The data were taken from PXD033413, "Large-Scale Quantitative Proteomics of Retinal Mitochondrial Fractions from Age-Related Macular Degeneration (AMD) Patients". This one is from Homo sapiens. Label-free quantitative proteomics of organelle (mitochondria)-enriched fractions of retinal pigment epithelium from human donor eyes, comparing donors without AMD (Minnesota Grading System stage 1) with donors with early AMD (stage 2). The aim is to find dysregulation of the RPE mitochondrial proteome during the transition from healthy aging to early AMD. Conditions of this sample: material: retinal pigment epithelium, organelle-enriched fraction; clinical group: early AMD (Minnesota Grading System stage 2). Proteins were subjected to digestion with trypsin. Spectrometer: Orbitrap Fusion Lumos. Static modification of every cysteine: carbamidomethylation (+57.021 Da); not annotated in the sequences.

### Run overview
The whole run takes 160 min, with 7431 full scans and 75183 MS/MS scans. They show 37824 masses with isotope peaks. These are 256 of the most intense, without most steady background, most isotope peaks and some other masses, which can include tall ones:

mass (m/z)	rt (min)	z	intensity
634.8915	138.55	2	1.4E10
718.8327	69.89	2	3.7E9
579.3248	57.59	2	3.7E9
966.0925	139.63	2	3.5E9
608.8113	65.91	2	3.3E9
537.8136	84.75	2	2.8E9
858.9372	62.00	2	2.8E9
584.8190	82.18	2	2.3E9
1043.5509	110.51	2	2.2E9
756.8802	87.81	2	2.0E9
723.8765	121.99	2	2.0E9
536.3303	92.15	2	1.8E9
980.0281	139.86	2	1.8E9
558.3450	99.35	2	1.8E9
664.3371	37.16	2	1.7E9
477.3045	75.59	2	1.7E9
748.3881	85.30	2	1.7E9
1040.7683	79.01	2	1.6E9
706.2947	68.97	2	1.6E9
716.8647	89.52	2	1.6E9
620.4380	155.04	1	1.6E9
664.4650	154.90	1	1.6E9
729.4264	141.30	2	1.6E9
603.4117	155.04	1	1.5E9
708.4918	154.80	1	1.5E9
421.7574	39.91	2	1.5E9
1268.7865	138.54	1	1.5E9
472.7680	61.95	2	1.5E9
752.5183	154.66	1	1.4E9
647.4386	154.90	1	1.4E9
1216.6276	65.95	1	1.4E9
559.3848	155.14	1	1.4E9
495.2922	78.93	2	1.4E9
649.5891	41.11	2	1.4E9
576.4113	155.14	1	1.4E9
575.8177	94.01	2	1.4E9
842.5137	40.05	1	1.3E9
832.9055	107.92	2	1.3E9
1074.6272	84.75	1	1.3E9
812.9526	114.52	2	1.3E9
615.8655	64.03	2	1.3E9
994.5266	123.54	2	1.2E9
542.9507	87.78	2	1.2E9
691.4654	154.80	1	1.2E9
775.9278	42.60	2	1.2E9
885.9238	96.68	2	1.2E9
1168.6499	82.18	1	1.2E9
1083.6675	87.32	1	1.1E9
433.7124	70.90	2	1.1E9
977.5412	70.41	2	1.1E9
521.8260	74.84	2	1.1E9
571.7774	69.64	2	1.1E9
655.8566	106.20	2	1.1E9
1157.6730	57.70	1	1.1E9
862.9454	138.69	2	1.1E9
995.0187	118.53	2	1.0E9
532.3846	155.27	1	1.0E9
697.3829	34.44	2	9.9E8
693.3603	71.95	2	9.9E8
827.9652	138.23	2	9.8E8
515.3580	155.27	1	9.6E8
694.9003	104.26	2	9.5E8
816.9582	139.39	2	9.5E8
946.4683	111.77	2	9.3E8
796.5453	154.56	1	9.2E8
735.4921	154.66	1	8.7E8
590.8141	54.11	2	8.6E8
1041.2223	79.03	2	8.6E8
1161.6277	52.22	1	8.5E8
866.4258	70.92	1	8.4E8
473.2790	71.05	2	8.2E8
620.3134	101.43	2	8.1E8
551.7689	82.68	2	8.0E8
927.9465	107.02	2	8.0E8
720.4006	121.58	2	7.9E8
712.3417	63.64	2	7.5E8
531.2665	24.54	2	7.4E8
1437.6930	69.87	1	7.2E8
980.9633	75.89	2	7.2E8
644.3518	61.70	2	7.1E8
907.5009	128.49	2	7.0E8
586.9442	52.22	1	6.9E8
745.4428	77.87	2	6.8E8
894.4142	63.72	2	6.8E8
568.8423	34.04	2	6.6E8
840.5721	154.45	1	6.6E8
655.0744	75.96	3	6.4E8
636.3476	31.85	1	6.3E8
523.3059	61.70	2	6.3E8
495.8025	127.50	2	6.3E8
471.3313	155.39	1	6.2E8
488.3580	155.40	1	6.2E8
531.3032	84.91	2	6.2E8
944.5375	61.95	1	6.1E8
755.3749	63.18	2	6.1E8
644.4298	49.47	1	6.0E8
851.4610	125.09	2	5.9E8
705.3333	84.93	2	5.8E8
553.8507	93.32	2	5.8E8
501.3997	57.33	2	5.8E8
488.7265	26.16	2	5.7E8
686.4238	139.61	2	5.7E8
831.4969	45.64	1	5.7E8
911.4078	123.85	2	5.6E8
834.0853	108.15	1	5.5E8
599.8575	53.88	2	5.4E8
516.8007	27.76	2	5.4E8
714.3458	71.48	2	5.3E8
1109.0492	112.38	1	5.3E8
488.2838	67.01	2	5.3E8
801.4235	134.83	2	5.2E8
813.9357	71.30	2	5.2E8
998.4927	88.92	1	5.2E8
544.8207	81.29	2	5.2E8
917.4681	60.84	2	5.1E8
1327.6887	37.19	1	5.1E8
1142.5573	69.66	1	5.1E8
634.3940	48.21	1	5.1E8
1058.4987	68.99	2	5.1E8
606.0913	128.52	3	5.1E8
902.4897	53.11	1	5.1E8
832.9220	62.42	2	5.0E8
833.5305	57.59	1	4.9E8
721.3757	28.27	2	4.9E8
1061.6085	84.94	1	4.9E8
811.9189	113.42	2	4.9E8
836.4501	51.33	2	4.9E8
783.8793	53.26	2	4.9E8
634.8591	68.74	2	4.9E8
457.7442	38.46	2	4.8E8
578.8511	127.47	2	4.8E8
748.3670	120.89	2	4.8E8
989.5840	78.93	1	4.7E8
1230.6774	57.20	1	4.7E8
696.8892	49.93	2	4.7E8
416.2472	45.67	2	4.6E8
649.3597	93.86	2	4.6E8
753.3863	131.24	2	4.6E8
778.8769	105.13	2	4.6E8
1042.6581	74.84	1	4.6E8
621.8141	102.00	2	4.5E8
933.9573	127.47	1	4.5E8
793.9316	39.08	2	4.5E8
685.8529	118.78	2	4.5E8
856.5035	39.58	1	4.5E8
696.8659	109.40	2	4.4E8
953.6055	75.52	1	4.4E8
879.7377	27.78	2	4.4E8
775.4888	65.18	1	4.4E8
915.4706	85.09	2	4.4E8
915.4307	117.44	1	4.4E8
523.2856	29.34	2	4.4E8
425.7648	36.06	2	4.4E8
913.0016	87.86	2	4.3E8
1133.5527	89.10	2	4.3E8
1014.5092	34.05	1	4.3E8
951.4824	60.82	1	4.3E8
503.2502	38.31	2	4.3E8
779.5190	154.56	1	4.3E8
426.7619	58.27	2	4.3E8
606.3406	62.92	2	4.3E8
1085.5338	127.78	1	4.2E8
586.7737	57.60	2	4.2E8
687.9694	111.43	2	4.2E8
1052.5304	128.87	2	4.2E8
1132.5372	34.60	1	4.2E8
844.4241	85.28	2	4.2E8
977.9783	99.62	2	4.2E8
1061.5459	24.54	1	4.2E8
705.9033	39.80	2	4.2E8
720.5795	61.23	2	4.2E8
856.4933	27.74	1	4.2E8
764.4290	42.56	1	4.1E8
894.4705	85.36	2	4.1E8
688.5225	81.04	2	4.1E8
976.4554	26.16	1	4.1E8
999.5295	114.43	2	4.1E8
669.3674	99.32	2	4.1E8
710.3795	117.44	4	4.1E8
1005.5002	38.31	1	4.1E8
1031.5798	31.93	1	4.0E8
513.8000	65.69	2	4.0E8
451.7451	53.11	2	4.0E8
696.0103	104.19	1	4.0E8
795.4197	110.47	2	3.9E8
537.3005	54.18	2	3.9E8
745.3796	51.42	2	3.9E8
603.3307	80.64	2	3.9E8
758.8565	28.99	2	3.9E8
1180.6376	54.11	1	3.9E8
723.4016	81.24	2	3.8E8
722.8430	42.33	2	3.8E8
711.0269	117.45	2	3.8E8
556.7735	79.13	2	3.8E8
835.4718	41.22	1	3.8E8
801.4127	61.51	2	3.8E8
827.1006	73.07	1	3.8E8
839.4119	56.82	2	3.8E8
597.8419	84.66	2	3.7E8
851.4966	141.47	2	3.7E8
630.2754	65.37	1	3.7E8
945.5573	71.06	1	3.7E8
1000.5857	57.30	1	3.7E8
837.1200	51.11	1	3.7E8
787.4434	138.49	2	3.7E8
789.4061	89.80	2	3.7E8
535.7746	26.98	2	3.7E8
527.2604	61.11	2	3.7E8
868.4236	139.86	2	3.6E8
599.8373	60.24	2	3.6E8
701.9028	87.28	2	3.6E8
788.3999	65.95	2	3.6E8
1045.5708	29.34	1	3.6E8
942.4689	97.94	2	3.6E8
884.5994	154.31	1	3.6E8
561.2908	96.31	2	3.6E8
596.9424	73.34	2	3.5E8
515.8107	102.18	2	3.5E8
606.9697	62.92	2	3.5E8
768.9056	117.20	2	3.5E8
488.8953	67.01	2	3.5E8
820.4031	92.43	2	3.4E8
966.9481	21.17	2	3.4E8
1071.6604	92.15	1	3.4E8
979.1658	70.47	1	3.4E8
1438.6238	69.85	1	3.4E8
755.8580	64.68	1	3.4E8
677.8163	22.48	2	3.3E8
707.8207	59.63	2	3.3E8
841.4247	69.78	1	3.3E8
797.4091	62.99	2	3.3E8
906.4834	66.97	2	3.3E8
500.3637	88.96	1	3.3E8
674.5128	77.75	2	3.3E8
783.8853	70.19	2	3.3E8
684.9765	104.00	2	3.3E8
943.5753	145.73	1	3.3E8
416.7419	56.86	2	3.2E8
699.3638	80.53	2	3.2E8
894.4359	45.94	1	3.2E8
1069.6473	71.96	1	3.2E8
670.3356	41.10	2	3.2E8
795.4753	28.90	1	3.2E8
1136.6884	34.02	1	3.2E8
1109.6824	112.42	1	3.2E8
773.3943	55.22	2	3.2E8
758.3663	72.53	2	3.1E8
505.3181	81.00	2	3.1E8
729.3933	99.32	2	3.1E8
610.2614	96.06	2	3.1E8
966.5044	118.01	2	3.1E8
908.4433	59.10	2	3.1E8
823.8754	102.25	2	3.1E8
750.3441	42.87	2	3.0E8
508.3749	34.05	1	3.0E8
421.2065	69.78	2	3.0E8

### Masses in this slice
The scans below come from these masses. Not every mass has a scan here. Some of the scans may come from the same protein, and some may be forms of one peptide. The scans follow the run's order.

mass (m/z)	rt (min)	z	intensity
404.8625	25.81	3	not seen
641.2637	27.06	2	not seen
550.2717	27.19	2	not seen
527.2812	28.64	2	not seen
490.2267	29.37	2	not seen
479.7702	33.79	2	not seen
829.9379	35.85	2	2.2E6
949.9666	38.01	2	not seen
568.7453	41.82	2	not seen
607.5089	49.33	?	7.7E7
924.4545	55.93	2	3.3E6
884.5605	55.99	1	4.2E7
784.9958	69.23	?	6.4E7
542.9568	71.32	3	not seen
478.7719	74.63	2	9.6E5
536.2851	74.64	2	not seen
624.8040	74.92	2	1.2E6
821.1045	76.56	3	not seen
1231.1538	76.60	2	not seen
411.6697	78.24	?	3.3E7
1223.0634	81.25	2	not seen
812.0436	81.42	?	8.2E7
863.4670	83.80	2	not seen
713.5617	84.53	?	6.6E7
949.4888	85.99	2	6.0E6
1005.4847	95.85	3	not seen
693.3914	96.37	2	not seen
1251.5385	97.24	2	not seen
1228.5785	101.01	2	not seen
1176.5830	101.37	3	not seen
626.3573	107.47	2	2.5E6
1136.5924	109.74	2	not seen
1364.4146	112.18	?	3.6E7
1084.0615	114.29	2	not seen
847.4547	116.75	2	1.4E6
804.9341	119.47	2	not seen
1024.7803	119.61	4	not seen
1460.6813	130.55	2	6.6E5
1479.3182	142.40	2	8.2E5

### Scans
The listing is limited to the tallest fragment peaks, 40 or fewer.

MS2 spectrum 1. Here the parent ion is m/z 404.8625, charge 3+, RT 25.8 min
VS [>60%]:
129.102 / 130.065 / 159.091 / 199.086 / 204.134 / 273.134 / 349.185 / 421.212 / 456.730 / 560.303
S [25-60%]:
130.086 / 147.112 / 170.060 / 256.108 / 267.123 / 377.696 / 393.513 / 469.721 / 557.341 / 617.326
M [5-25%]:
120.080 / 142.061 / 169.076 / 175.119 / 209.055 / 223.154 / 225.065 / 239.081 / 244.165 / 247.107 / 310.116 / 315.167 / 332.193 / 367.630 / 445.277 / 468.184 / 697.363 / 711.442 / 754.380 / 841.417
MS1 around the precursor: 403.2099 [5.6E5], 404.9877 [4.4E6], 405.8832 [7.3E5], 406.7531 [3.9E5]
Match: NWASGHDLQGK
Probability correct: 0.99
Source protein: NADH dehydrogenase [ubiquinone] 1 alpha subcomplex subunit 7 (NDUFA7, O95182)
Labelled peaks: 147.112 -> y1+, 204.134 -> y2+, 332.193 -> y3+, 445.277 -> y4+, 560.303 -> y5+, 697.363 -> y6+, 349.185 -> y6++, 754.380 -> y7+, 377.696 -> y7++, 841.417 -> y8+, 421.212 -> y8++, 456.730 -> y9++, 129.102 -> y1-H2O+, 130.086 -> y1-NH3+, 315.167 -> y3-NH3+, 273.134 -> a2+, 310.116 -> internal GHD, 159.091 -> W immonium

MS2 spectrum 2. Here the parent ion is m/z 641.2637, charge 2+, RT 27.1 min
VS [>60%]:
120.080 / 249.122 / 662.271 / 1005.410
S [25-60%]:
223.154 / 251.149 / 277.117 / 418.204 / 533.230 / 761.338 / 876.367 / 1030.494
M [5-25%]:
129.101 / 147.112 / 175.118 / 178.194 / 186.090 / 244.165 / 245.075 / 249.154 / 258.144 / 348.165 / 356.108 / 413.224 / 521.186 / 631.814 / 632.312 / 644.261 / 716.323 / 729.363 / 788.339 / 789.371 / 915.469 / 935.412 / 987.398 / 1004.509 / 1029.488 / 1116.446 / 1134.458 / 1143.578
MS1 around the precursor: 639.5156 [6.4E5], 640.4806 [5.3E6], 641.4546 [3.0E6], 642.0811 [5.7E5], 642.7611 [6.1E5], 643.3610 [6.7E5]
Match: FEEDVEDGGER
Probability correct: 0.99
Source protein: Sodium-driven chloride bicarbonate exchanger (SLC4A10, Q6U841) (or a close relative)
Labelled peaks: 175.118 -> y1+, 418.204 -> y4+, 533.230 -> y5+, 662.271 -> y6+, 761.338 -> y7+, 876.367 -> y8+, 1005.410 -> y9+, 1134.458 -> y10+, 277.117 -> b2+, 521.186 -> b4+, 644.261 -> y6-H2O+, 987.398 -> y9-H2O+, 1116.446 -> y10-H2O+, 249.122 -> a2+, 245.075 -> internal ED, 120.080 -> F immonium

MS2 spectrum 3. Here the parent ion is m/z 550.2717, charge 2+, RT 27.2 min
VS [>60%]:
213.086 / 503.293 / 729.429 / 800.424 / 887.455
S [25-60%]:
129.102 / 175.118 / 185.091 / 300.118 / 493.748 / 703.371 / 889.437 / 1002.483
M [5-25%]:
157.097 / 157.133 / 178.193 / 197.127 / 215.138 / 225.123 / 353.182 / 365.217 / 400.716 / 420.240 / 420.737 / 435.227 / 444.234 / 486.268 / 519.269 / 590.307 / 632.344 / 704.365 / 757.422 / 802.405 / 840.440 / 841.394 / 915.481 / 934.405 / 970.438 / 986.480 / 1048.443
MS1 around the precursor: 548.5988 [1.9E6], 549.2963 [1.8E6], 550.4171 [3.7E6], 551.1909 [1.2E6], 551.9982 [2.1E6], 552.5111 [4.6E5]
Match: PDSPAEASGLR
Probability correct: 0.99
Source protein: Na(+)/H(+) exchange regulatory cofactor NHE-RF1 (NHERF1, O14745)
Labelled peaks: 175.118 -> y1+, 503.293 -> y5+, 703.371 -> y7+, 800.424 -> y8+, 400.716 -> y8++, 887.455 -> y9+, 444.234 -> y9++, 1002.483 -> y10+, 213.086 -> b2+, 300.118 -> b3+, 486.268 -> y5-NH3+, 435.227 -> y9-H2O++, 185.091 -> a2+

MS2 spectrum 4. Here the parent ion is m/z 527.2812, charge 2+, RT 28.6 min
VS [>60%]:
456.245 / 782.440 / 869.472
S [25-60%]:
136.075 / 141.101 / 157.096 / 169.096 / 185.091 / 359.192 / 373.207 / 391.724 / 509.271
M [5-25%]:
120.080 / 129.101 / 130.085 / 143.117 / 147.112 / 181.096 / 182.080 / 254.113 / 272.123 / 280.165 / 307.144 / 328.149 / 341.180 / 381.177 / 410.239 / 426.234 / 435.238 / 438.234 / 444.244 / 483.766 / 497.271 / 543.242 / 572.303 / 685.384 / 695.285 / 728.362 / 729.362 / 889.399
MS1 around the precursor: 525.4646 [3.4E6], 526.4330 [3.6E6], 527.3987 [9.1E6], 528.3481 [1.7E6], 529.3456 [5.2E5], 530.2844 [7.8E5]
Match: SPSPLQAPEK
Probability correct: 0.99
Source protein: Protein EFR3 homolog B (EFR3B, Q9Y2G0)
Labelled peaks: 147.112 -> y1+, 373.207 -> y3+, 444.244 -> y4+, 572.303 -> y5+, 685.384 -> y6+, 782.440 -> y7+, 391.724 -> y7++, 869.472 -> y8+, 435.238 -> y8++, 483.766 -> y9++, 185.091 -> b2+, 272.123 -> b3+, 129.101 -> y1-H2O+, 130.085 -> y1-NH3+, 426.234 -> y4-H2O+, 254.113 -> b3-H2O+, 157.096 -> a2+, 141.101 -> internal AP-CO, 169.096 -> internal AP, 410.239 -> internal PLQA

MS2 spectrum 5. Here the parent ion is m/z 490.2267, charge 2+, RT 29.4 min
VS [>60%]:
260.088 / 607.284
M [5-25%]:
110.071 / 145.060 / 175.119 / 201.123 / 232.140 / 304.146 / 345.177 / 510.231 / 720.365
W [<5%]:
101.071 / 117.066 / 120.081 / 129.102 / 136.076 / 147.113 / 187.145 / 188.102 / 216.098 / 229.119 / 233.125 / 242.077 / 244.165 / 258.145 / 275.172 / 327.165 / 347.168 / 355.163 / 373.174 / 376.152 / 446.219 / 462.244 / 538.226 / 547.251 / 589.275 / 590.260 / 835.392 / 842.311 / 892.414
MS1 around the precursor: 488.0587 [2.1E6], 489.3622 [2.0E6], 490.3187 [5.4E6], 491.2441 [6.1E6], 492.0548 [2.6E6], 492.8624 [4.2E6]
Match: SGDLPYDGR
Probability correct: 0.99
Source protein: Lipolysis-stimulated lipoprotein receptor (LSR, Q86X29)
Labelled peaks: 175.119 -> y1+, 232.140 -> y2+, 347.168 -> y3+, 510.231 -> y4+, 607.284 -> y5+, 304.146 -> y5++, 720.365 -> y6+, 835.392 -> y7+, 892.414 -> y8+, 145.060 -> b2+, 260.088 -> b3+, 373.174 -> b4+, 589.275 -> y5-H2O+, 590.260 -> y5-NH3+, 242.077 -> b3-H2O+, 355.163 -> b4-H2O+, 117.066 -> a2+, 345.177 -> a4+, 201.123 -> internal DL-CO, 229.119 -> internal DL, 376.152 -> internal PYD, 136.076 -> Y immonium

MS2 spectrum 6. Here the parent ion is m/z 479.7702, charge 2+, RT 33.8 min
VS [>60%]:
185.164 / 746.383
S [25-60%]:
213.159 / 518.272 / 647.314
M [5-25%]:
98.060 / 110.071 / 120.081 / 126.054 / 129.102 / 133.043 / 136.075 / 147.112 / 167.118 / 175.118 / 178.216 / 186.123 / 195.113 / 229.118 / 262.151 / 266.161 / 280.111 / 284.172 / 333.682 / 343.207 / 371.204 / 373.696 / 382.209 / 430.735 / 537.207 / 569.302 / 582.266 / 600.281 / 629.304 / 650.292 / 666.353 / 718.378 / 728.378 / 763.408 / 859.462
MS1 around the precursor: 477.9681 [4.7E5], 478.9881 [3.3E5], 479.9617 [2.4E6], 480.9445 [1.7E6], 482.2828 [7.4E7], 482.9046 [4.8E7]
Match: VLVEFSHK
Probability correct: 0.99
Source protein: COMM domain-containing protein 10 (COMMD10, Q9Y6G5)
Labelled peaks: 147.112 -> y1+, 284.172 -> y2+, 371.204 -> y3+, 518.272 -> y4+, 647.314 -> y5+, 746.383 -> y6+, 373.696 -> y6++, 859.462 -> y7+, 213.159 -> b2+, 129.102 -> y1-H2O+, 266.161 -> y2-H2O+, 629.304 -> y5-H2O+, 728.378 -> y6-H2O+, 185.164 -> a2+, 229.118 -> internal VE, 110.071 -> H immonium, 120.081 -> F immonium

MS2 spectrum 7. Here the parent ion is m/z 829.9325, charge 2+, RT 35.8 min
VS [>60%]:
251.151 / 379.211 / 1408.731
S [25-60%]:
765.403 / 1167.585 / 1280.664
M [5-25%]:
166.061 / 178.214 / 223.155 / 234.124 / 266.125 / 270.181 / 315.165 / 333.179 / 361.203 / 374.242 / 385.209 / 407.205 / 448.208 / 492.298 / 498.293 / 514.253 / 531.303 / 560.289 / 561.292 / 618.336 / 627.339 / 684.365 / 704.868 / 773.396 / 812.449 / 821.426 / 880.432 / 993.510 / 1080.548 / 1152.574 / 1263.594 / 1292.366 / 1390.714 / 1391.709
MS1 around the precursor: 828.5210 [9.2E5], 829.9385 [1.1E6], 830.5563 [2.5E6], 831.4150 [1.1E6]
Match: LHQLSSIDFSGGNRK
Probability correct: 0.99
Source protein: Low-density lipoprotein receptor-related protein 8 (LRP8, Q14114)
Labelled peaks: 531.303 -> y5+, 618.336 -> y6+, 765.403 -> y7+, 880.432 -> y8+, 993.510 -> y9+, 1080.548 -> y10+, 1167.585 -> y11+, 1280.664 -> y12+, 1408.731 -> y13+, 704.868 -> y13++, 773.396 -> y14++, 251.151 -> b2+, 379.211 -> b3+, 492.298 -> b4+, 1390.714 -> y13-H2O+, 1391.709 -> y13-NH3+, 361.203 -> b3-H2O+, 223.155 -> a2+, 821.426 -> precursor-NH3++, 266.125 -> internal HQ

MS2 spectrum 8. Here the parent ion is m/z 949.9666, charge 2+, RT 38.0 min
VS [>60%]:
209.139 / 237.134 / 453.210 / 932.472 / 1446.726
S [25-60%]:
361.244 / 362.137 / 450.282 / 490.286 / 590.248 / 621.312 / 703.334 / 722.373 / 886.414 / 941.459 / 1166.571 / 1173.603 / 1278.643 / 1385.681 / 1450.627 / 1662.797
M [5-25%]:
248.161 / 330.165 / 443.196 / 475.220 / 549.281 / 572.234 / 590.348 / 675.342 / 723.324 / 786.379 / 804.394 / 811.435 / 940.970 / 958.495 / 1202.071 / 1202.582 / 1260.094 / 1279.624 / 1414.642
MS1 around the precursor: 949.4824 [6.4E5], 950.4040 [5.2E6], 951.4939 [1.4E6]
Match: HVTDPAPCSTSGVTAGLTK
Probability correct: 0.90
Source protein: Rab-3A-interacting protein (RAB3IP, Q96QF0)
Labelled peaks: 248.161 -> y2+, 361.244 -> y3+, 590.348 -> y6+, 1278.643 -> y13+, 675.342 -> y14++, 1446.726 -> y15+, 1662.797 -> y17+, 237.134 -> b2+, 453.210 -> b4+, 209.139 -> a2+, 940.970 -> precursor-H2O++, 941.459 -> precursor-NH3++

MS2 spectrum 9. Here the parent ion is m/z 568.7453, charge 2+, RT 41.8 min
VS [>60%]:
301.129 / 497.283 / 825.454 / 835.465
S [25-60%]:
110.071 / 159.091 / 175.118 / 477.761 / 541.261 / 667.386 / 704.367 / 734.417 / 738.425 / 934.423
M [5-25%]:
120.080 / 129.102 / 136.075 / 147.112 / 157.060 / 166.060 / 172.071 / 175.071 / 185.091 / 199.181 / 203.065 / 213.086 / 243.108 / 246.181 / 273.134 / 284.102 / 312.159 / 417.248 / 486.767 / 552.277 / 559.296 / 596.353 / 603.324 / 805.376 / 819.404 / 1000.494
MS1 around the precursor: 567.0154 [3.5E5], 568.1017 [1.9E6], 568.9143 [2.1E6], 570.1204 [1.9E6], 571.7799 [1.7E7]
Match: SDDDTWIER
Probability correct: 0.99
Source protein: Neurobeachin-like protein 1 (NBEAL1, Q6ZS30)
Labelled peaks: 175.118 -> y1+, 417.248 -> y3+, 603.324 -> y4+, 704.367 -> y5+, 819.404 -> y6+, 934.423 -> y7+, 203.065 -> b2+, 175.071 -> a2+, 159.091 -> W immonium
Likely interfering peptide: DPVSAAVPAPGR/2 at m/z 568.81, with 213.086 -> b2+, 497.283 -> y5+, 541.261 -> b6+, 596.353 -> y6+, 667.386 -> y7+, 738.425 -> y8+, 825.454 -> y9+

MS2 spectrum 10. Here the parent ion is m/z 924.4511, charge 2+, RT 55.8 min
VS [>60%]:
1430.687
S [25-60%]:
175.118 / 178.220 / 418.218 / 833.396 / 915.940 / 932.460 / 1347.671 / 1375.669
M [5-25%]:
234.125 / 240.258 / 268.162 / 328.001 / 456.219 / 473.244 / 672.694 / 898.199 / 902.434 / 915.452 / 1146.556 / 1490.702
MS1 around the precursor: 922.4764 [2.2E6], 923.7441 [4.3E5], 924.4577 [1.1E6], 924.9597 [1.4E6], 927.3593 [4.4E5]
Match: NFRPQCLVMTGAPNSR
Probability correct: 0.90
Source protein: Solute carrier family 12 member 2 (SLC12A2, P55011)
Labelled peaks: 175.118 -> y1+, 473.244 -> y4+, 833.396 -> y8+, 932.460 -> y9+, 1430.687 -> y13+, 418.218 -> b3+, 1146.556 -> b9+, 1375.669 -> b12+, 456.219 -> y4-NH3+, 234.125 -> a2+, 1347.671 -> a12+, 915.452 -> precursor-H2O++, 915.940 -> precursor-NH3++

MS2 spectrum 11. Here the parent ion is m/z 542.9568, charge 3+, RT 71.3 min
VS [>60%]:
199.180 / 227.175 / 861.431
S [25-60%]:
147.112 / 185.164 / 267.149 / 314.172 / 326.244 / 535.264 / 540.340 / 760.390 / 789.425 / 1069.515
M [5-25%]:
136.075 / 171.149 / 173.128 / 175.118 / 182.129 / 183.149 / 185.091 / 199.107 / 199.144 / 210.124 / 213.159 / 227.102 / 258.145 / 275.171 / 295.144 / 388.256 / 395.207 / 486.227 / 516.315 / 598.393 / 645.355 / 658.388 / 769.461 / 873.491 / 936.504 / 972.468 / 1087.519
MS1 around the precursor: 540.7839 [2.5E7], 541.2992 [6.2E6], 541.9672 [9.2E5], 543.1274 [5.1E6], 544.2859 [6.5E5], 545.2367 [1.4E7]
Match: LLVVDPETDEQLQK
Probability correct: 0.99
Source protein: Na(+)/H(+) exchange regulatory cofactor NHE-RF1 (NHERF1, O14745)
Labelled peaks: 147.112 -> y1+, 275.171 -> y2+, 388.256 -> y3+, 516.315 -> y4+, 645.355 -> y5+, 760.390 -> y6+, 861.431 -> y7+, 1087.519 -> y9+, 227.175 -> b2+, 326.244 -> b3+, 540.340 -> b5+, 258.145 -> y2-NH3+, 314.172 -> y5-H2O++, 972.468 -> y8-H2O+, 1069.515 -> y9-H2O+, 535.264 -> y9-H2O++, 199.180 -> a2+, 171.149 -> internal VV-CO, 185.164 -> internal LV-CO, 199.107 -> internal PE-CO, 199.144 -> internal VV, 213.159 -> internal LV, 227.102 -> internal PE

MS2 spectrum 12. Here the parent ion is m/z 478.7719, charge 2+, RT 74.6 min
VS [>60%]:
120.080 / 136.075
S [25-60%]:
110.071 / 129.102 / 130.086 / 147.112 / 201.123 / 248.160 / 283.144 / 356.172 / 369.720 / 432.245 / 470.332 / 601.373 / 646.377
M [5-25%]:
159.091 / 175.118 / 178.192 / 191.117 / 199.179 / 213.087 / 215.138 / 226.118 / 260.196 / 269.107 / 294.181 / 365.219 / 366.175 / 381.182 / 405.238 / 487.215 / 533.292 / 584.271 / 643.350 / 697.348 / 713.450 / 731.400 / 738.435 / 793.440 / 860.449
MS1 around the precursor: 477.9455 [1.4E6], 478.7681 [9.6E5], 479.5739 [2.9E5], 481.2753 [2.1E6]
Match: FAHMPLLK
Probability correct: 0.99
Source protein: Sterol 26-hydroxylase, mitochondrial (CYP27A1, Q02318)
Labelled peaks: 147.112 -> y1+, 260.196 -> y2+, 470.332 -> y4+, 601.373 -> y5+, 738.435 -> y6+, 369.720 -> y6++, 405.238 -> y7++, 356.172 -> b3+, 487.215 -> b4+, 584.271 -> b5+, 697.348 -> b6+, 129.102 -> y1-H2O+, 130.086 -> y1-NH3+, 191.117 -> a2+, 269.107 -> internal HM, 110.071 -> H immonium, 120.080 -> F immonium

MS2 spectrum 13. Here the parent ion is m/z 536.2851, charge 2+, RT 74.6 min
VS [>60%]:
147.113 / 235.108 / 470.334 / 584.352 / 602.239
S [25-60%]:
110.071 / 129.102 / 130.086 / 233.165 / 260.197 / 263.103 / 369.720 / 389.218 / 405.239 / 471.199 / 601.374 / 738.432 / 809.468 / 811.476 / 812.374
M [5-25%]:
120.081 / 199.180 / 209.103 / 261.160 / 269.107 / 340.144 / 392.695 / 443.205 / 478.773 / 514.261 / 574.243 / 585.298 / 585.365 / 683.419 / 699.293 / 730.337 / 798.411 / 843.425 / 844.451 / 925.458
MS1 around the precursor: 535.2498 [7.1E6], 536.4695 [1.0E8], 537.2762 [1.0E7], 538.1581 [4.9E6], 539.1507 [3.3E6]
Against scan 12, the neutral mass is about 115.03 Da heavier. Recurring here: that scan's y1+, y2+, y4+, y5+, y6+, y6++ and y7++. Moved by the same mass: scan 12's b3+ to 471.199 (b4+ here), b4+ to 602.239 (b5+ here), b5+ to 699.293 (b6+ here), b6+ to 812.374 (b7+ here).
Match: DFAHMPLLK
Probability correct: 0.99
Source protein: Sterol 26-hydroxylase, mitochondrial (CYP27A1, Q02318)
Labelled peaks: 147.113 -> y1+, 260.197 -> y2+, 470.334 -> y4+, 601.374 -> y5+, 738.432 -> y6+, 369.720 -> y6++, 809.468 -> y7+, 405.239 -> y7++, 478.773 -> y8++, 263.103 -> b2+, 471.199 -> b4+, 602.239 -> b5+, 699.293 -> b6+, 812.374 -> b7+, 925.458 -> b8+, 129.102 -> y1-H2O+, 130.086 -> y1-NH3+, 584.352 -> y5-NH3+, 235.108 -> a2+, 443.205 -> a4+, 574.243 -> a5+, 209.103 -> internal AH, 269.107 -> internal HM, 340.144 -> internal AHM, 110.071 -> H immonium, 120.081 -> F immonium

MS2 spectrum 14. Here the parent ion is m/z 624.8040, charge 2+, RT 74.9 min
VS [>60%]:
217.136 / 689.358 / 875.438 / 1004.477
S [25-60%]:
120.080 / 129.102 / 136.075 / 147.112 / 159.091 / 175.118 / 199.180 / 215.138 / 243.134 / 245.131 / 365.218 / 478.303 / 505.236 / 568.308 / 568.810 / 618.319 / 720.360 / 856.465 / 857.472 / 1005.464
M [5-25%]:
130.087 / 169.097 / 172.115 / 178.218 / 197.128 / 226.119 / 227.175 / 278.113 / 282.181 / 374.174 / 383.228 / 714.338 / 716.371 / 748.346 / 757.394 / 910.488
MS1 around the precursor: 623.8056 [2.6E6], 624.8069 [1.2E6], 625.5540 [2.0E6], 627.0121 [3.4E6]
Match: MLEWAISENR
Probability correct: 0.99
Source protein: Neurobeachin-like protein 1 (NBEAL1, Q6ZS30)
Labelled peaks: 175.118 -> y1+, 505.236 -> y4+, 618.319 -> y5+, 689.358 -> y6+, 875.438 -> y7+, 1004.477 -> y8+, 245.131 -> b2+, 374.174 -> b3+, 217.136 -> a2+, 215.138 -> internal LE-CO, 243.134 -> internal LE, 159.091 -> W immonium

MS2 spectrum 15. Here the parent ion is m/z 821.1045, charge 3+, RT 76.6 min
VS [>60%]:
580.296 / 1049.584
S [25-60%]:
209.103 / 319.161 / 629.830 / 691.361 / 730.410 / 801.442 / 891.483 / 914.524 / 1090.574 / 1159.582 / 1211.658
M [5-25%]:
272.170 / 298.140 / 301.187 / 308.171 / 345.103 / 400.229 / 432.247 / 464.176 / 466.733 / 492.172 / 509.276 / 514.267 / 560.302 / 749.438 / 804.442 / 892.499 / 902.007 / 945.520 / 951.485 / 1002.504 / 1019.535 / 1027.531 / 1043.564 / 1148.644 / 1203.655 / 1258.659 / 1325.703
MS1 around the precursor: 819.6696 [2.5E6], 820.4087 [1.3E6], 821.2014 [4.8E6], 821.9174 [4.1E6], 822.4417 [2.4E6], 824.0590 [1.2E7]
Match: AHVLAHSESINVIAQSLSTENIK
Probability correct: 0.90
Source protein: Disheveled-associated activator of morphogenesis 1 (DAAM1, Q9Y4D1)
Labelled peaks: 691.361 -> y6+, 804.442 -> y7+, 891.483 -> y8+, 1019.535 -> y9+, 1090.574 -> y10+, 1203.655 -> y11+, 209.103 -> b2+, 308.171 -> b3+, 466.733 -> b9++, 1159.582 -> b11+, 580.296 -> b11++, 1258.659 -> b12+, 629.830 -> b12++, 1002.504 -> y9-NH3+, 1027.531 -> b10-H2O+, 514.267 -> b10-H2O++
Likely interfering peptide: VSEGGPAEIAGLQIGDK/2 at m/z 820.93, with 319.161 -> y3+, 432.247 -> y4+, 560.302 -> y5+, 730.410 -> y7+, 801.442 -> y8+, 914.524 -> y9+, 1211.658 -> y12+, 1325.703 -> y14+

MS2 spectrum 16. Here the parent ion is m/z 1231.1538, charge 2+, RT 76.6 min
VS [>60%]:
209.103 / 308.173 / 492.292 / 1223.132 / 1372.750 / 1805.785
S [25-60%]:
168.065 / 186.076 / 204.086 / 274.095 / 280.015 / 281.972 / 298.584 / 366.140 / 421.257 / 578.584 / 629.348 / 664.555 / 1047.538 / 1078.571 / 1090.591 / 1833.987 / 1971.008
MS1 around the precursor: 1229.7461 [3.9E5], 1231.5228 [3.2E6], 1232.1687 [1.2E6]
Match: AHVLAHSESINVIAQSLSTENIK
Probability correct: 0.90
Source protein: Disheveled-associated activator of morphogenesis 1 (DAAM1, Q9Y4D1)
Labelled peaks: 209.103 -> b2+, 308.173 -> b3+, 421.257 -> b4+, 492.292 -> b5+, 629.348 -> b6+

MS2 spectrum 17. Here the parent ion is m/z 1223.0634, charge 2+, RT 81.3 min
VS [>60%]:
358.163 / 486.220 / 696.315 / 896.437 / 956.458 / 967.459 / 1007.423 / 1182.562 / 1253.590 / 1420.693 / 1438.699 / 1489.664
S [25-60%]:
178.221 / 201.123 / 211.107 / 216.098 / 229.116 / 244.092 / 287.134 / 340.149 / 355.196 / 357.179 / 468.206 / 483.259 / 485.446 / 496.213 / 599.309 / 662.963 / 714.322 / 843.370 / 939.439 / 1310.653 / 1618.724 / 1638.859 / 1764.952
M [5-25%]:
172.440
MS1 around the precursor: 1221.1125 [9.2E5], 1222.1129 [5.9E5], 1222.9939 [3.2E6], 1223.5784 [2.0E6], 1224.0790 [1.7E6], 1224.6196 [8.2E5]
Match: EVELNELEPEKQPMNAASGAAMS
Probability correct: 0.90
Source protein: Amino acid transporter heavy chain SLC3A2 (SLC3A2, P08195)
Labelled peaks: 1007.423 -> y11+, 1489.664 -> y15+, 1618.724 -> y16+, 229.116 -> b2+, 358.163 -> b3+, 714.322 -> b6+, 956.458 -> b8+, 1182.562 -> b10+, 1310.653 -> b11+, 1438.699 -> b12+, 211.107 -> b2-H2O+, 340.149 -> b3-H2O+, 696.315 -> b6-H2O+, 939.439 -> b8-NH3+, 1420.693 -> b12-H2O+, 201.123 -> a2+, 216.098 -> internal ASG, 244.092 -> internal NE, 287.134 -> internal AASG, 355.196 -> internal PEK, 357.179 -> internal ELN, 483.259 -> internal PEKQ, 486.220 -> internal ELNE

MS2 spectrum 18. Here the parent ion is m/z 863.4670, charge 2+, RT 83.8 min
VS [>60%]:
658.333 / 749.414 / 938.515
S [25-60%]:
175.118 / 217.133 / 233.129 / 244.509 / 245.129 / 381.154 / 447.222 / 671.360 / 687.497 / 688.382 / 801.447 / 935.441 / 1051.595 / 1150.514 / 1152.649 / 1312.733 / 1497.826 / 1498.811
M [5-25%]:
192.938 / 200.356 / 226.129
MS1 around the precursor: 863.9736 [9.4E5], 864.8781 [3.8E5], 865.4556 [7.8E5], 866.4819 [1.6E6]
Match: VEPFTTLHIQLQSGR
Probability correct: 0.99
Source protein: Neurobeachin-like protein 1 (NBEAL1, Q6ZS30)
Labelled peaks: 175.118 -> y1+, 688.382 -> y6+, 801.447 -> y7+, 938.515 -> y8+, 1051.595 -> y9+, 1152.649 -> y10+, 1497.826 -> y13+, 749.414 -> y13++, 671.360 -> y6-NH3+, 217.133 -> internal PF-CO, 245.129 -> internal PF, 447.222 -> internal PFTT

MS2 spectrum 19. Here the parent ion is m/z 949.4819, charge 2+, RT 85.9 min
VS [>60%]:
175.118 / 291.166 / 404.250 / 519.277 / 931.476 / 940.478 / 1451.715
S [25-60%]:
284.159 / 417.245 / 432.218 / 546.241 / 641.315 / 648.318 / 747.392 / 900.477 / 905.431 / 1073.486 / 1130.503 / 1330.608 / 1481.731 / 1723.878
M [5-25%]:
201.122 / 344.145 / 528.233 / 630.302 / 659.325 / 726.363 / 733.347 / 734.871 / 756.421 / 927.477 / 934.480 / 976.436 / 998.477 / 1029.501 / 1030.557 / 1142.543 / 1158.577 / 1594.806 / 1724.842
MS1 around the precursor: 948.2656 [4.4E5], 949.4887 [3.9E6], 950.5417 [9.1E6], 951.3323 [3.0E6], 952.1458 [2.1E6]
Match: LSTQPGREEGSPLELER
Probability correct: 0.99
Source protein: Amino acid transporter heavy chain SLC3A2 (SLC3A2, P08195)
Labelled peaks: 175.118 -> y1+, 417.245 -> y3+, 756.421 -> y6+, 900.477 -> y8+, 1029.501 -> y9+, 1158.577 -> y10+, 734.871 -> y13++, 201.122 -> b2+, 998.477 -> b9+, 1142.543 -> b11+, 1481.731 -> b14+, 1594.806 -> b15+, 1723.878 -> b16+, 1451.715 -> y13-NH3+, 726.363 -> y13-NH3++, 284.159 -> b3-H2O+, 940.478 -> precursor-H2O++

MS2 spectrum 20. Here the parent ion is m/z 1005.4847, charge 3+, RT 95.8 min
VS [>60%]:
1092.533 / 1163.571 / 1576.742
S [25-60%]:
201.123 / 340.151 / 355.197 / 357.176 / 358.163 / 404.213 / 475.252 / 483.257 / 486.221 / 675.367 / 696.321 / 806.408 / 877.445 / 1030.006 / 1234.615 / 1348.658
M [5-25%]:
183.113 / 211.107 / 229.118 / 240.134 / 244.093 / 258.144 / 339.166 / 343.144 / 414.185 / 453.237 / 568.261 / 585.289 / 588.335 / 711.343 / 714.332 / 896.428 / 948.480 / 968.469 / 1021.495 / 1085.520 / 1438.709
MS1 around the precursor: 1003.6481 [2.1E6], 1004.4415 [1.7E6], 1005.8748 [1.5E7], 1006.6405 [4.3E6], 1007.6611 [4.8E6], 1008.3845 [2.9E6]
Relative to scan 17, this peptide measures about 569.32 Da heavier. The peaks in common include scan 17's b2+, b3+, b6+ and b12+. Moved by the same mass: that scan's y11+ to 1576.742 (y17+ here).
Match: EVELNELEPEKQPMNAASGAAMSLAGAEK
Probability correct: 0.99
Source protein: Amino acid transporter heavy chain SLC3A2 (SLC3A2, P08195)
Labelled peaks: 404.213 -> y4+, 475.252 -> y5+, 588.335 -> y6+, 675.367 -> y7+, 806.408 -> y8+, 877.445 -> y9+, 948.480 -> y10+, 1092.533 -> y12+, 1163.571 -> y13+, 1234.615 -> y14+, 1348.658 -> y15+, 1576.742 -> y17+, 1030.006 -> y21++, 229.118 -> b2+, 358.163 -> b3+, 585.289 -> b5+, 714.332 -> b6+, 1438.709 -> b12+, 258.144 -> y2-H2O+, 1021.495 -> y21-NH3++, 1085.520 -> y22-H2O++, 211.107 -> b2-H2O+, 340.151 -> b3-H2O+, 453.237 -> b4-H2O+, 568.261 -> b5-NH3+, 696.321 -> b6-H2O+, 711.343 -> b12-NH3++, 201.123 -> a2+, 244.093 -> internal NE, 339.166 -> internal ELN-H2O, 343.144 -> internal PMN, 355.197 -> internal PEK, 357.176 -> internal ELN, 483.257 -> internal PEKQ, 486.221 -> internal ELNE

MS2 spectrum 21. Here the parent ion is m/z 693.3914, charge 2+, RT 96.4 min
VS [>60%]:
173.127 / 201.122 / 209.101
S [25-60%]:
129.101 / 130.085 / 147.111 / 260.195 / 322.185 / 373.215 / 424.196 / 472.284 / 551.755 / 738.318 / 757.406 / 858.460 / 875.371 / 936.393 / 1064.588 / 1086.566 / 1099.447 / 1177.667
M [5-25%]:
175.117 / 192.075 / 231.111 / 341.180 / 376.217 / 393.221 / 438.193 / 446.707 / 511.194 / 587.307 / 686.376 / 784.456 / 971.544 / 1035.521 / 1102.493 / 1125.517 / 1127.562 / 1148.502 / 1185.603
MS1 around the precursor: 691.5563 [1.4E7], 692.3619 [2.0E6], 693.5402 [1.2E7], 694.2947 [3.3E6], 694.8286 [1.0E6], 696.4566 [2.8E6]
Match: AHLALIDYLTQK
Probability correct: 0.90
Source protein: Vam6/Vps39-like protein (VPS39, Q96JC1)
Labelled peaks: 147.111 -> y1+, 376.217 -> y3+, 1064.588 -> y9+, 1177.667 -> y10+, 209.101 -> b2+, 322.185 -> b3+, 393.221 -> b4+, 129.101 -> y1-H2O+, 130.085 -> y1-NH3+

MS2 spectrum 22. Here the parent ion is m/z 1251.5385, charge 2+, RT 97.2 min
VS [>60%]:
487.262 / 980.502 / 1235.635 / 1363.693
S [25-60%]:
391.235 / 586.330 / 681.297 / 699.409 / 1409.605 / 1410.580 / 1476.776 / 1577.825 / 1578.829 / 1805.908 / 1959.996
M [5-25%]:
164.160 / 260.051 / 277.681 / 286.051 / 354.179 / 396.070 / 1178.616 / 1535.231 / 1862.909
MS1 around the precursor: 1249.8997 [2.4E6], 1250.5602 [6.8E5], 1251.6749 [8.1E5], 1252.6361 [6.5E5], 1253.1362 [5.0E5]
Match: LPQQSYNFDPDTCDESVDPFK
Probability correct: 0.55
Source protein: Transforming acidic coiled-coil-containing protein 2 (TACC2, O95359), if the peptide is right
Labelled peaks: 391.235 -> y3+, 1409.605 -> y12+
Likely interfering peptide: VLGCNPGPMTLQGTNTYLVGTGPR/2 at m/z 1252.12, with 487.262 -> y5+, 586.330 -> y6+, 1178.616 -> y11+, 1235.635 -> y12+, 1363.693 -> y13+, 1476.776 -> y14+, 1577.825 -> y15+, 1959.996 -> y19+

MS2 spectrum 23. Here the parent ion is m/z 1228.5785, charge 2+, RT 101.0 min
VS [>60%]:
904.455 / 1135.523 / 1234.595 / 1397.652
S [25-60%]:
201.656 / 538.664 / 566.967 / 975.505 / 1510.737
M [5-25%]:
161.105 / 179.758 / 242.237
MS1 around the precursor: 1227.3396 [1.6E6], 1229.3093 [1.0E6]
Match: TGLEMGDELLYVCAPGHIMGHR
Probability correct: 0.90
Source protein: Sushi domain-containing protein 5 (SUSD5, O60279)
Labelled peaks: 904.455 -> y8+, 1135.523 -> y10+, 1234.595 -> y11+, 1397.652 -> y12+, 1510.737 -> y13+

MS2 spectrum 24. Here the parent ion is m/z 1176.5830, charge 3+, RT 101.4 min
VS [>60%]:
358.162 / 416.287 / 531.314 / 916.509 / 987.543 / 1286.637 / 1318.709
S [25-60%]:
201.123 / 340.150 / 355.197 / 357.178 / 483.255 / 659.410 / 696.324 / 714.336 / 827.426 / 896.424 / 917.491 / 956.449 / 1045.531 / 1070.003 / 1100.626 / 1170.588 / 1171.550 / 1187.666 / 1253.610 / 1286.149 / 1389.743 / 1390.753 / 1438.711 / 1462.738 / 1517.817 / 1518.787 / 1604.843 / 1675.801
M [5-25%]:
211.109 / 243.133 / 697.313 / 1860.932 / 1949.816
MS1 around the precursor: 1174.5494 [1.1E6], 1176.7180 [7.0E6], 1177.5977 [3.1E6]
Match: EVELNELEPEKQPMNAASGAAMSLAGAEKN(deam)GLVK via the M+1 peak
Probability correct: 0.90
Source protein: Amino acid transporter heavy chain SLC3A2 (SLC3A2, P08195)
Labelled peaks: 416.287 -> y4+, 531.314 -> y5+, 659.410 -> y6+, 916.509 -> y9+, 987.543 -> y10+, 1100.626 -> y11+, 1187.666 -> y12+, 1318.709 -> y13+, 1389.743 -> y14+, 1517.817 -> y16+, 1604.843 -> y17+, 1860.932 -> y20+, 1286.149 -> y26++, 358.162 -> b3+, 714.336 -> b6+, 827.426 -> b7+, 956.449 -> b8+, 1438.711 -> b12+, 1462.738 -> y29-H2O++, 211.109 -> b2-H2O+, 340.150 -> b3-H2O+, 696.324 -> b6-H2O+, 697.313 -> b6-NH3+, 201.123 -> a2+, 1170.588 -> precursor-NH3+++, 243.133 -> internal EL, 355.197 -> internal PEK, 357.178 -> internal ELN, 483.255 -> internal PEKQ, 1390.753 -> y14+ iso1

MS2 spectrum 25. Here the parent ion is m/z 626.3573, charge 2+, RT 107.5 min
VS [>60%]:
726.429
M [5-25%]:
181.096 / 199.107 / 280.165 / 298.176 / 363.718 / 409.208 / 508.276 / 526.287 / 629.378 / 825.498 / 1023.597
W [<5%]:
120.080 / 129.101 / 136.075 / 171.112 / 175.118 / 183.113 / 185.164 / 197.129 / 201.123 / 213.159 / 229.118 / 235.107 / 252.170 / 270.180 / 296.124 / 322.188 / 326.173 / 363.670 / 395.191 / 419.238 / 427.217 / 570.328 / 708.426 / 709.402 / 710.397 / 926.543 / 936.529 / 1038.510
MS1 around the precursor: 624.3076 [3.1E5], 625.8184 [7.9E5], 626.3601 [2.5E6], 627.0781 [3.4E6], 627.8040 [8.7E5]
Match: LDPTVPPLPFR
Probability correct: 0.99
Source protein: Fatty-acid amide hydrolase 1 (FAAH, O00519)
Labelled peaks: 175.118 -> y1+, 322.188 -> y2+, 419.238 -> y3+, 629.378 -> y5+, 726.429 -> y6+, 363.718 -> y6++, 825.498 -> y7+, 926.543 -> y8+, 1023.597 -> y9+, 229.118 -> b2+, 326.173 -> b3+, 427.217 -> b4+, 526.287 -> b5+, 709.402 -> y6-NH3+, 409.208 -> b4-H2O+, 508.276 -> b5-H2O+, 201.123 -> a2+, 298.176 -> a3+, 171.112 -> internal PT-CO, 181.096 -> internal PT-H2O, 197.129 -> internal VP, 199.107 -> internal PT, 120.080 -> F immonium

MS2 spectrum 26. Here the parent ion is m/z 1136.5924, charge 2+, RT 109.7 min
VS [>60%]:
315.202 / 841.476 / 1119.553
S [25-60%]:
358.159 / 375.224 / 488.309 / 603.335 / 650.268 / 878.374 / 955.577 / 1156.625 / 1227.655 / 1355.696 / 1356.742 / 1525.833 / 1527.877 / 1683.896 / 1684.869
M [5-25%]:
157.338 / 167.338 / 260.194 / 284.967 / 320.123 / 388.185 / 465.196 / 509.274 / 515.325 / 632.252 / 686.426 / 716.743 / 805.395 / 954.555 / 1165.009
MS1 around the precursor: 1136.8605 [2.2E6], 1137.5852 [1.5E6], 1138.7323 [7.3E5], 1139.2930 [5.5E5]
Match: FGDVGLSAGLQASDLPASASLPAK
Probability correct: 0.90
Source protein: Amino acid transporter heavy chain SLC3A2 (SLC3A2, P08195)
Labelled peaks: 315.202 -> y3+, 515.325 -> y5+, 841.476 -> y9+, 954.555 -> y10+, 1156.625 -> y12+, 1227.655 -> y13+, 1355.696 -> y14+, 1525.833 -> y16+, 1683.896 -> y18+, 320.123 -> b3+

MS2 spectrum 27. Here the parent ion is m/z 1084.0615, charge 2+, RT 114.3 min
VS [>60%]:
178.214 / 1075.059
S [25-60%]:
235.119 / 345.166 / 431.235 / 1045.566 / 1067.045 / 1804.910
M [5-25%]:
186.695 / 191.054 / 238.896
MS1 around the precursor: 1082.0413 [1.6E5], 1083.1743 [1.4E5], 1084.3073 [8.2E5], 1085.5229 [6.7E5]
Match: HPQTIVLMSDLATTLDAQGR
Probability correct: 0.60
Source protein: Tetratricopeptide repeat protein 19, mitochondrial (TTC19, Q6DKK2), if the peptide is right
Labelled peaks: 431.235 -> y4+, 1045.566 -> y10+, 235.119 -> b2+, 345.166 -> b3-H2O+, 1075.059 -> precursor-H2O++

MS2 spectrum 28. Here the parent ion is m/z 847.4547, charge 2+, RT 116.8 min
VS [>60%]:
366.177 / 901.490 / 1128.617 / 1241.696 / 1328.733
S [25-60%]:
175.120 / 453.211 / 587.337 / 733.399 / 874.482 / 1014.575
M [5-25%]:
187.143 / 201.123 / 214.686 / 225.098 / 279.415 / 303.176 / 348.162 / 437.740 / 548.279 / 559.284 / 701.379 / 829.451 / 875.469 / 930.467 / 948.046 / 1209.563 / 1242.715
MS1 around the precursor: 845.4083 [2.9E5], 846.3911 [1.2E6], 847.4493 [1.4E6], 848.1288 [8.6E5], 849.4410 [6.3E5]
Match: DLHSLNLSINPLAMR
Probability correct: 0.99
Source protein: Neurobeachin-like protein 1 (NBEAL1, Q6ZS30)
Labelled peaks: 175.120 -> y1+, 587.337 -> y5+, 701.379 -> y6+, 901.490 -> y8+, 1014.575 -> y9+, 1128.617 -> y10+, 1241.696 -> y11+, 1328.733 -> y12+, 733.399 -> y13++, 366.177 -> b3+, 453.211 -> b4+, 348.162 -> b3-H2O+, 548.279 -> b5-H2O+, 201.123 -> a2+, 225.098 -> internal HS

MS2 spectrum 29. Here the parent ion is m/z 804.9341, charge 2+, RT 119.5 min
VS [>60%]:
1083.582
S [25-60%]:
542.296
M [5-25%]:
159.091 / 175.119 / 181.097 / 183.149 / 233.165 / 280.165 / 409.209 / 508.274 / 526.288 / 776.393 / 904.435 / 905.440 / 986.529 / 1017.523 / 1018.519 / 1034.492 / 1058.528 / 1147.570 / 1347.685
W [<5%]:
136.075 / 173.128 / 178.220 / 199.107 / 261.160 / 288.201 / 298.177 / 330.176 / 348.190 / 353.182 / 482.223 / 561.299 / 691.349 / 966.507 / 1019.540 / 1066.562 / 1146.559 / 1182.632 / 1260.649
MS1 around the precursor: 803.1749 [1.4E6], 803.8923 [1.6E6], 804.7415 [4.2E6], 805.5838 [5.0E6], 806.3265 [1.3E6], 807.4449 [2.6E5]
Against scan 25, this peptide measures about 357.15 Da heavier. The peaks in common include that scan's b5+. Moved by the same mass, divided by the ion's charge: scan 25's y3+ to 776.393 (y6+ here), y5+ to 986.529 (y8+ here), y6+ to 1083.582 (y9+ here), y6++ to 542.296 (y9++ here).
Match: LDPTVPPLPFREEV
Probability correct: 0.90
Source protein: Fatty-acid amide hydrolase 1 (FAAH, O00519)
Labelled peaks: 776.393 -> y6+, 986.529 -> y8+, 1083.582 -> y9+, 542.296 -> y9++, 526.288 -> b5+, 1066.562 -> y9-NH3+, 409.209 -> b4-H2O+, 508.274 -> b5-H2O+, 298.177 -> a3+, 181.097 -> internal PT-H2O, 199.107 -> internal PT

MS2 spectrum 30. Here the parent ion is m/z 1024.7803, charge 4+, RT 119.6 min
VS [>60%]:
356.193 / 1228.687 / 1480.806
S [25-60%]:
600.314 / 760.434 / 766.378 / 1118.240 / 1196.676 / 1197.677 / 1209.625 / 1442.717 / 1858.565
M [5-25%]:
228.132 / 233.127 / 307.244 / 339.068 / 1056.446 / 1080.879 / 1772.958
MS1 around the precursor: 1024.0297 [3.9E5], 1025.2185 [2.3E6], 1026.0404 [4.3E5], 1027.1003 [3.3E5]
Match: LNQIFEITIRPPPSPSGTITAAYGQPQNHSIPVYEMK via the M+1 peak
Probability correct: 0.60
Source protein: Protein EFR3 homolog B (EFR3B, Q9Y2G0), if the peptide is right
Labelled peaks: 766.378 -> y6+, 1442.717 -> y12+, 1209.625 -> y33+++, 228.132 -> b2+, 356.193 -> b3+, 1228.687 -> b10+, 760.434 -> b13++, 1772.958 -> b16-H2O+

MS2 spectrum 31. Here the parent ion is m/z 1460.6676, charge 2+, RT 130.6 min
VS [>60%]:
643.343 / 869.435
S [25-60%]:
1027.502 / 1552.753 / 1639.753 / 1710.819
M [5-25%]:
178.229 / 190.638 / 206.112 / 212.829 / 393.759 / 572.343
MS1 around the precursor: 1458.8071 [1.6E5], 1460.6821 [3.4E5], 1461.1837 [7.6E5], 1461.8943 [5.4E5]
Match: WNSNDFIDAFASPVEAEGTPEPGAEAAK
Probability correct: 0.60
Source protein: Membrane-associated phosphatidylinositol transfer protein 1 (PITPNM1, O00562), if the peptide is right
Labelled peaks: 643.343 -> y7+, 869.435 -> y9+, 1027.502 -> y11+, 1552.753 -> y16+, 1639.753 -> y17+, 1710.819 -> y18+

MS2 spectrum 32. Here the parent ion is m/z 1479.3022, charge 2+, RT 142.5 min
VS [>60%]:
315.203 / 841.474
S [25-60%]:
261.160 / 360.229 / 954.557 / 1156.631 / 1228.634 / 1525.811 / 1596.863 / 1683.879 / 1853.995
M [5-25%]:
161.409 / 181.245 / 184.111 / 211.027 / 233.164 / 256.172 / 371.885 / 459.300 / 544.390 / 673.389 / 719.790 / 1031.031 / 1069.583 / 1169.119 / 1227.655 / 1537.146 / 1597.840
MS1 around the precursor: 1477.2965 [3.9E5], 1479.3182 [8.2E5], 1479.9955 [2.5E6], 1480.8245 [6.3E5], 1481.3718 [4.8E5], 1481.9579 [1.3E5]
Relative to scan 26, this peptide measures about 685.42 Da heavier. Shared peaks include scan 26's y3+, y9+, y10+, y12+, y13+, y16+ and y18+.
Match: FLVVLNFGDVGLSAGLQASDLPASASLPAK
Probability correct: 0.90
Source protein: Amino acid transporter heavy chain SLC3A2 (SLC3A2, P08195)
Labelled peaks: 315.203 -> y3+, 673.389 -> y7+, 841.474 -> y9+, 954.557 -> y10+, 1069.583 -> y11+, 1156.631 -> y12+, 1227.655 -> y13+, 1525.811 -> y16+, 1596.863 -> y17+, 1683.879 -> y18+, 1853.995 -> y20+, 261.160 -> b2+, 360.229 -> b3+, 459.300 -> b4+, 233.164 -> a2+

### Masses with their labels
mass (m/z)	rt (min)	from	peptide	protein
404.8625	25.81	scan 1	NWASGHDLQGK	NDUFA7
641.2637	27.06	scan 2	FEEDVEDGGER	SLC4A10 (or a close relative)
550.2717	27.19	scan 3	PDSPAEASGLR	NHERF1
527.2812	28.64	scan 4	SPSPLQAPEK	EFR3B
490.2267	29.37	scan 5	SGDLPYDGR	LSR
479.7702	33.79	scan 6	VLVEFSHK	COMMD10
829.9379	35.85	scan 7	LHQLSSIDFSGGNRK	LRP8
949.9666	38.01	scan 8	HVTDPAPCSTSGVTAGLTK	RAB3IP
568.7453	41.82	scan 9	SDDDTWIER	NBEAL1
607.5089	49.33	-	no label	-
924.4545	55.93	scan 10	NFRPQCLVMTGAPNSR	SLC12A2
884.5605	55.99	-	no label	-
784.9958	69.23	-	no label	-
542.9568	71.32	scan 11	LLVVDPETDEQLQK	NHERF1
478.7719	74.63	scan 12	FAHMPLLK	CYP27A1
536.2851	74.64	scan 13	DFAHMPLLK	CYP27A1
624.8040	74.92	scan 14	MLEWAISENR	NBEAL1
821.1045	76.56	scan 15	AHVLAHSESINVIAQSLSTENIK	DAAM1
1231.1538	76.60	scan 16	AHVLAHSESINVIAQSLSTENIK	DAAM1
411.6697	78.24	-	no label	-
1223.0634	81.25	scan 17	EVELNELEPEKQPMNAASGAAMS	SLC3A2
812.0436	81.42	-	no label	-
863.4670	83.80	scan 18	VEPFTTLHIQLQSGR	NBEAL1
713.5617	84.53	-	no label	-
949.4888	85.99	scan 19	LSTQPGREEGSPLELER	SLC3A2
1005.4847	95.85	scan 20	EVELNELEPEKQPMNAASGAAMSLAGAEK	SLC3A2
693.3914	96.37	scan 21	AHLALIDYLTQK	VPS39
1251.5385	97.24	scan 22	LPQQSYNFDPDTCDESVDPFK (uncertain)	TACC2, if the peptide is right
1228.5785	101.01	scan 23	TGLEMGDELLYVCAPGHIMGHR	SUSD5
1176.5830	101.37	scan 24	EVELNELEPEKQPMNAASGAAMSLAGAEKN(deam)GLVK via the M+1 peak	SLC3A2
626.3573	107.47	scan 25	LDPTVPPLPFR	FAAH
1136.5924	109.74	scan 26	FGDVGLSAGLQASDLPASASLPAK	SLC3A2
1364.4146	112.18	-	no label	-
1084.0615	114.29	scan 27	HPQTIVLMSDLATTLDAQGR (uncertain)	TTC19, if the peptide is right
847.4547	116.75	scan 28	DLHSLNLSINPLAMR	NBEAL1
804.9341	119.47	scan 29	LDPTVPPLPFREEV	FAAH
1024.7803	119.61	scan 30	LNQIFEITIRPPPSPSGTITAAYGQPQNHSIPVYEMK via the M+1 peak (uncertain)	EFR3B, if the peptide is right
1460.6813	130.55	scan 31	WNSNDFIDAFASPVEAEGTPEPGAEAAK (uncertain)	PITPNM1, if the peptide is right
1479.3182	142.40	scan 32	FLVVLNFGDVGLSAGLQASDLPASASLPAK	SLC3A2

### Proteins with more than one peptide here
- Scans 3 and 11: 2 peptides of Na(+)/H(+) exchange regulatory cofactor NHE-RF1 (NHERF1, O14745). These scans cover residues 88-101 and 184-194 of its 358 residues.
- Scans 9, 14, 18 and 28: 4 peptides of Neurobeachin-like protein 1 (NBEAL1, Q6ZS30). These scans cover residues 1459-1467, 1498-1507, 2112-2126 and 2613-2627 of its 2694 residues.
- Scans 12 and 13: 2 peptides of Sterol 26-hydroxylase, mitochondrial (CYP27A1, Q02318). These scans cover residues 379-387 of its 531 residues.
- Scans 17, 19, 20, 24, 26 and 32: 6 peptides of Amino acid transporter heavy chain SLC3A2 (SLC3A2, P08195). These scans cover residues 112-145, 563-592 and 597-613 of its 630 residues.
- Scans 25 and 29: 2 peptides of Fatty-acid amide hydrolase 1 (FAAH, O00519). These scans cover residues 305-318 of its 579 residues.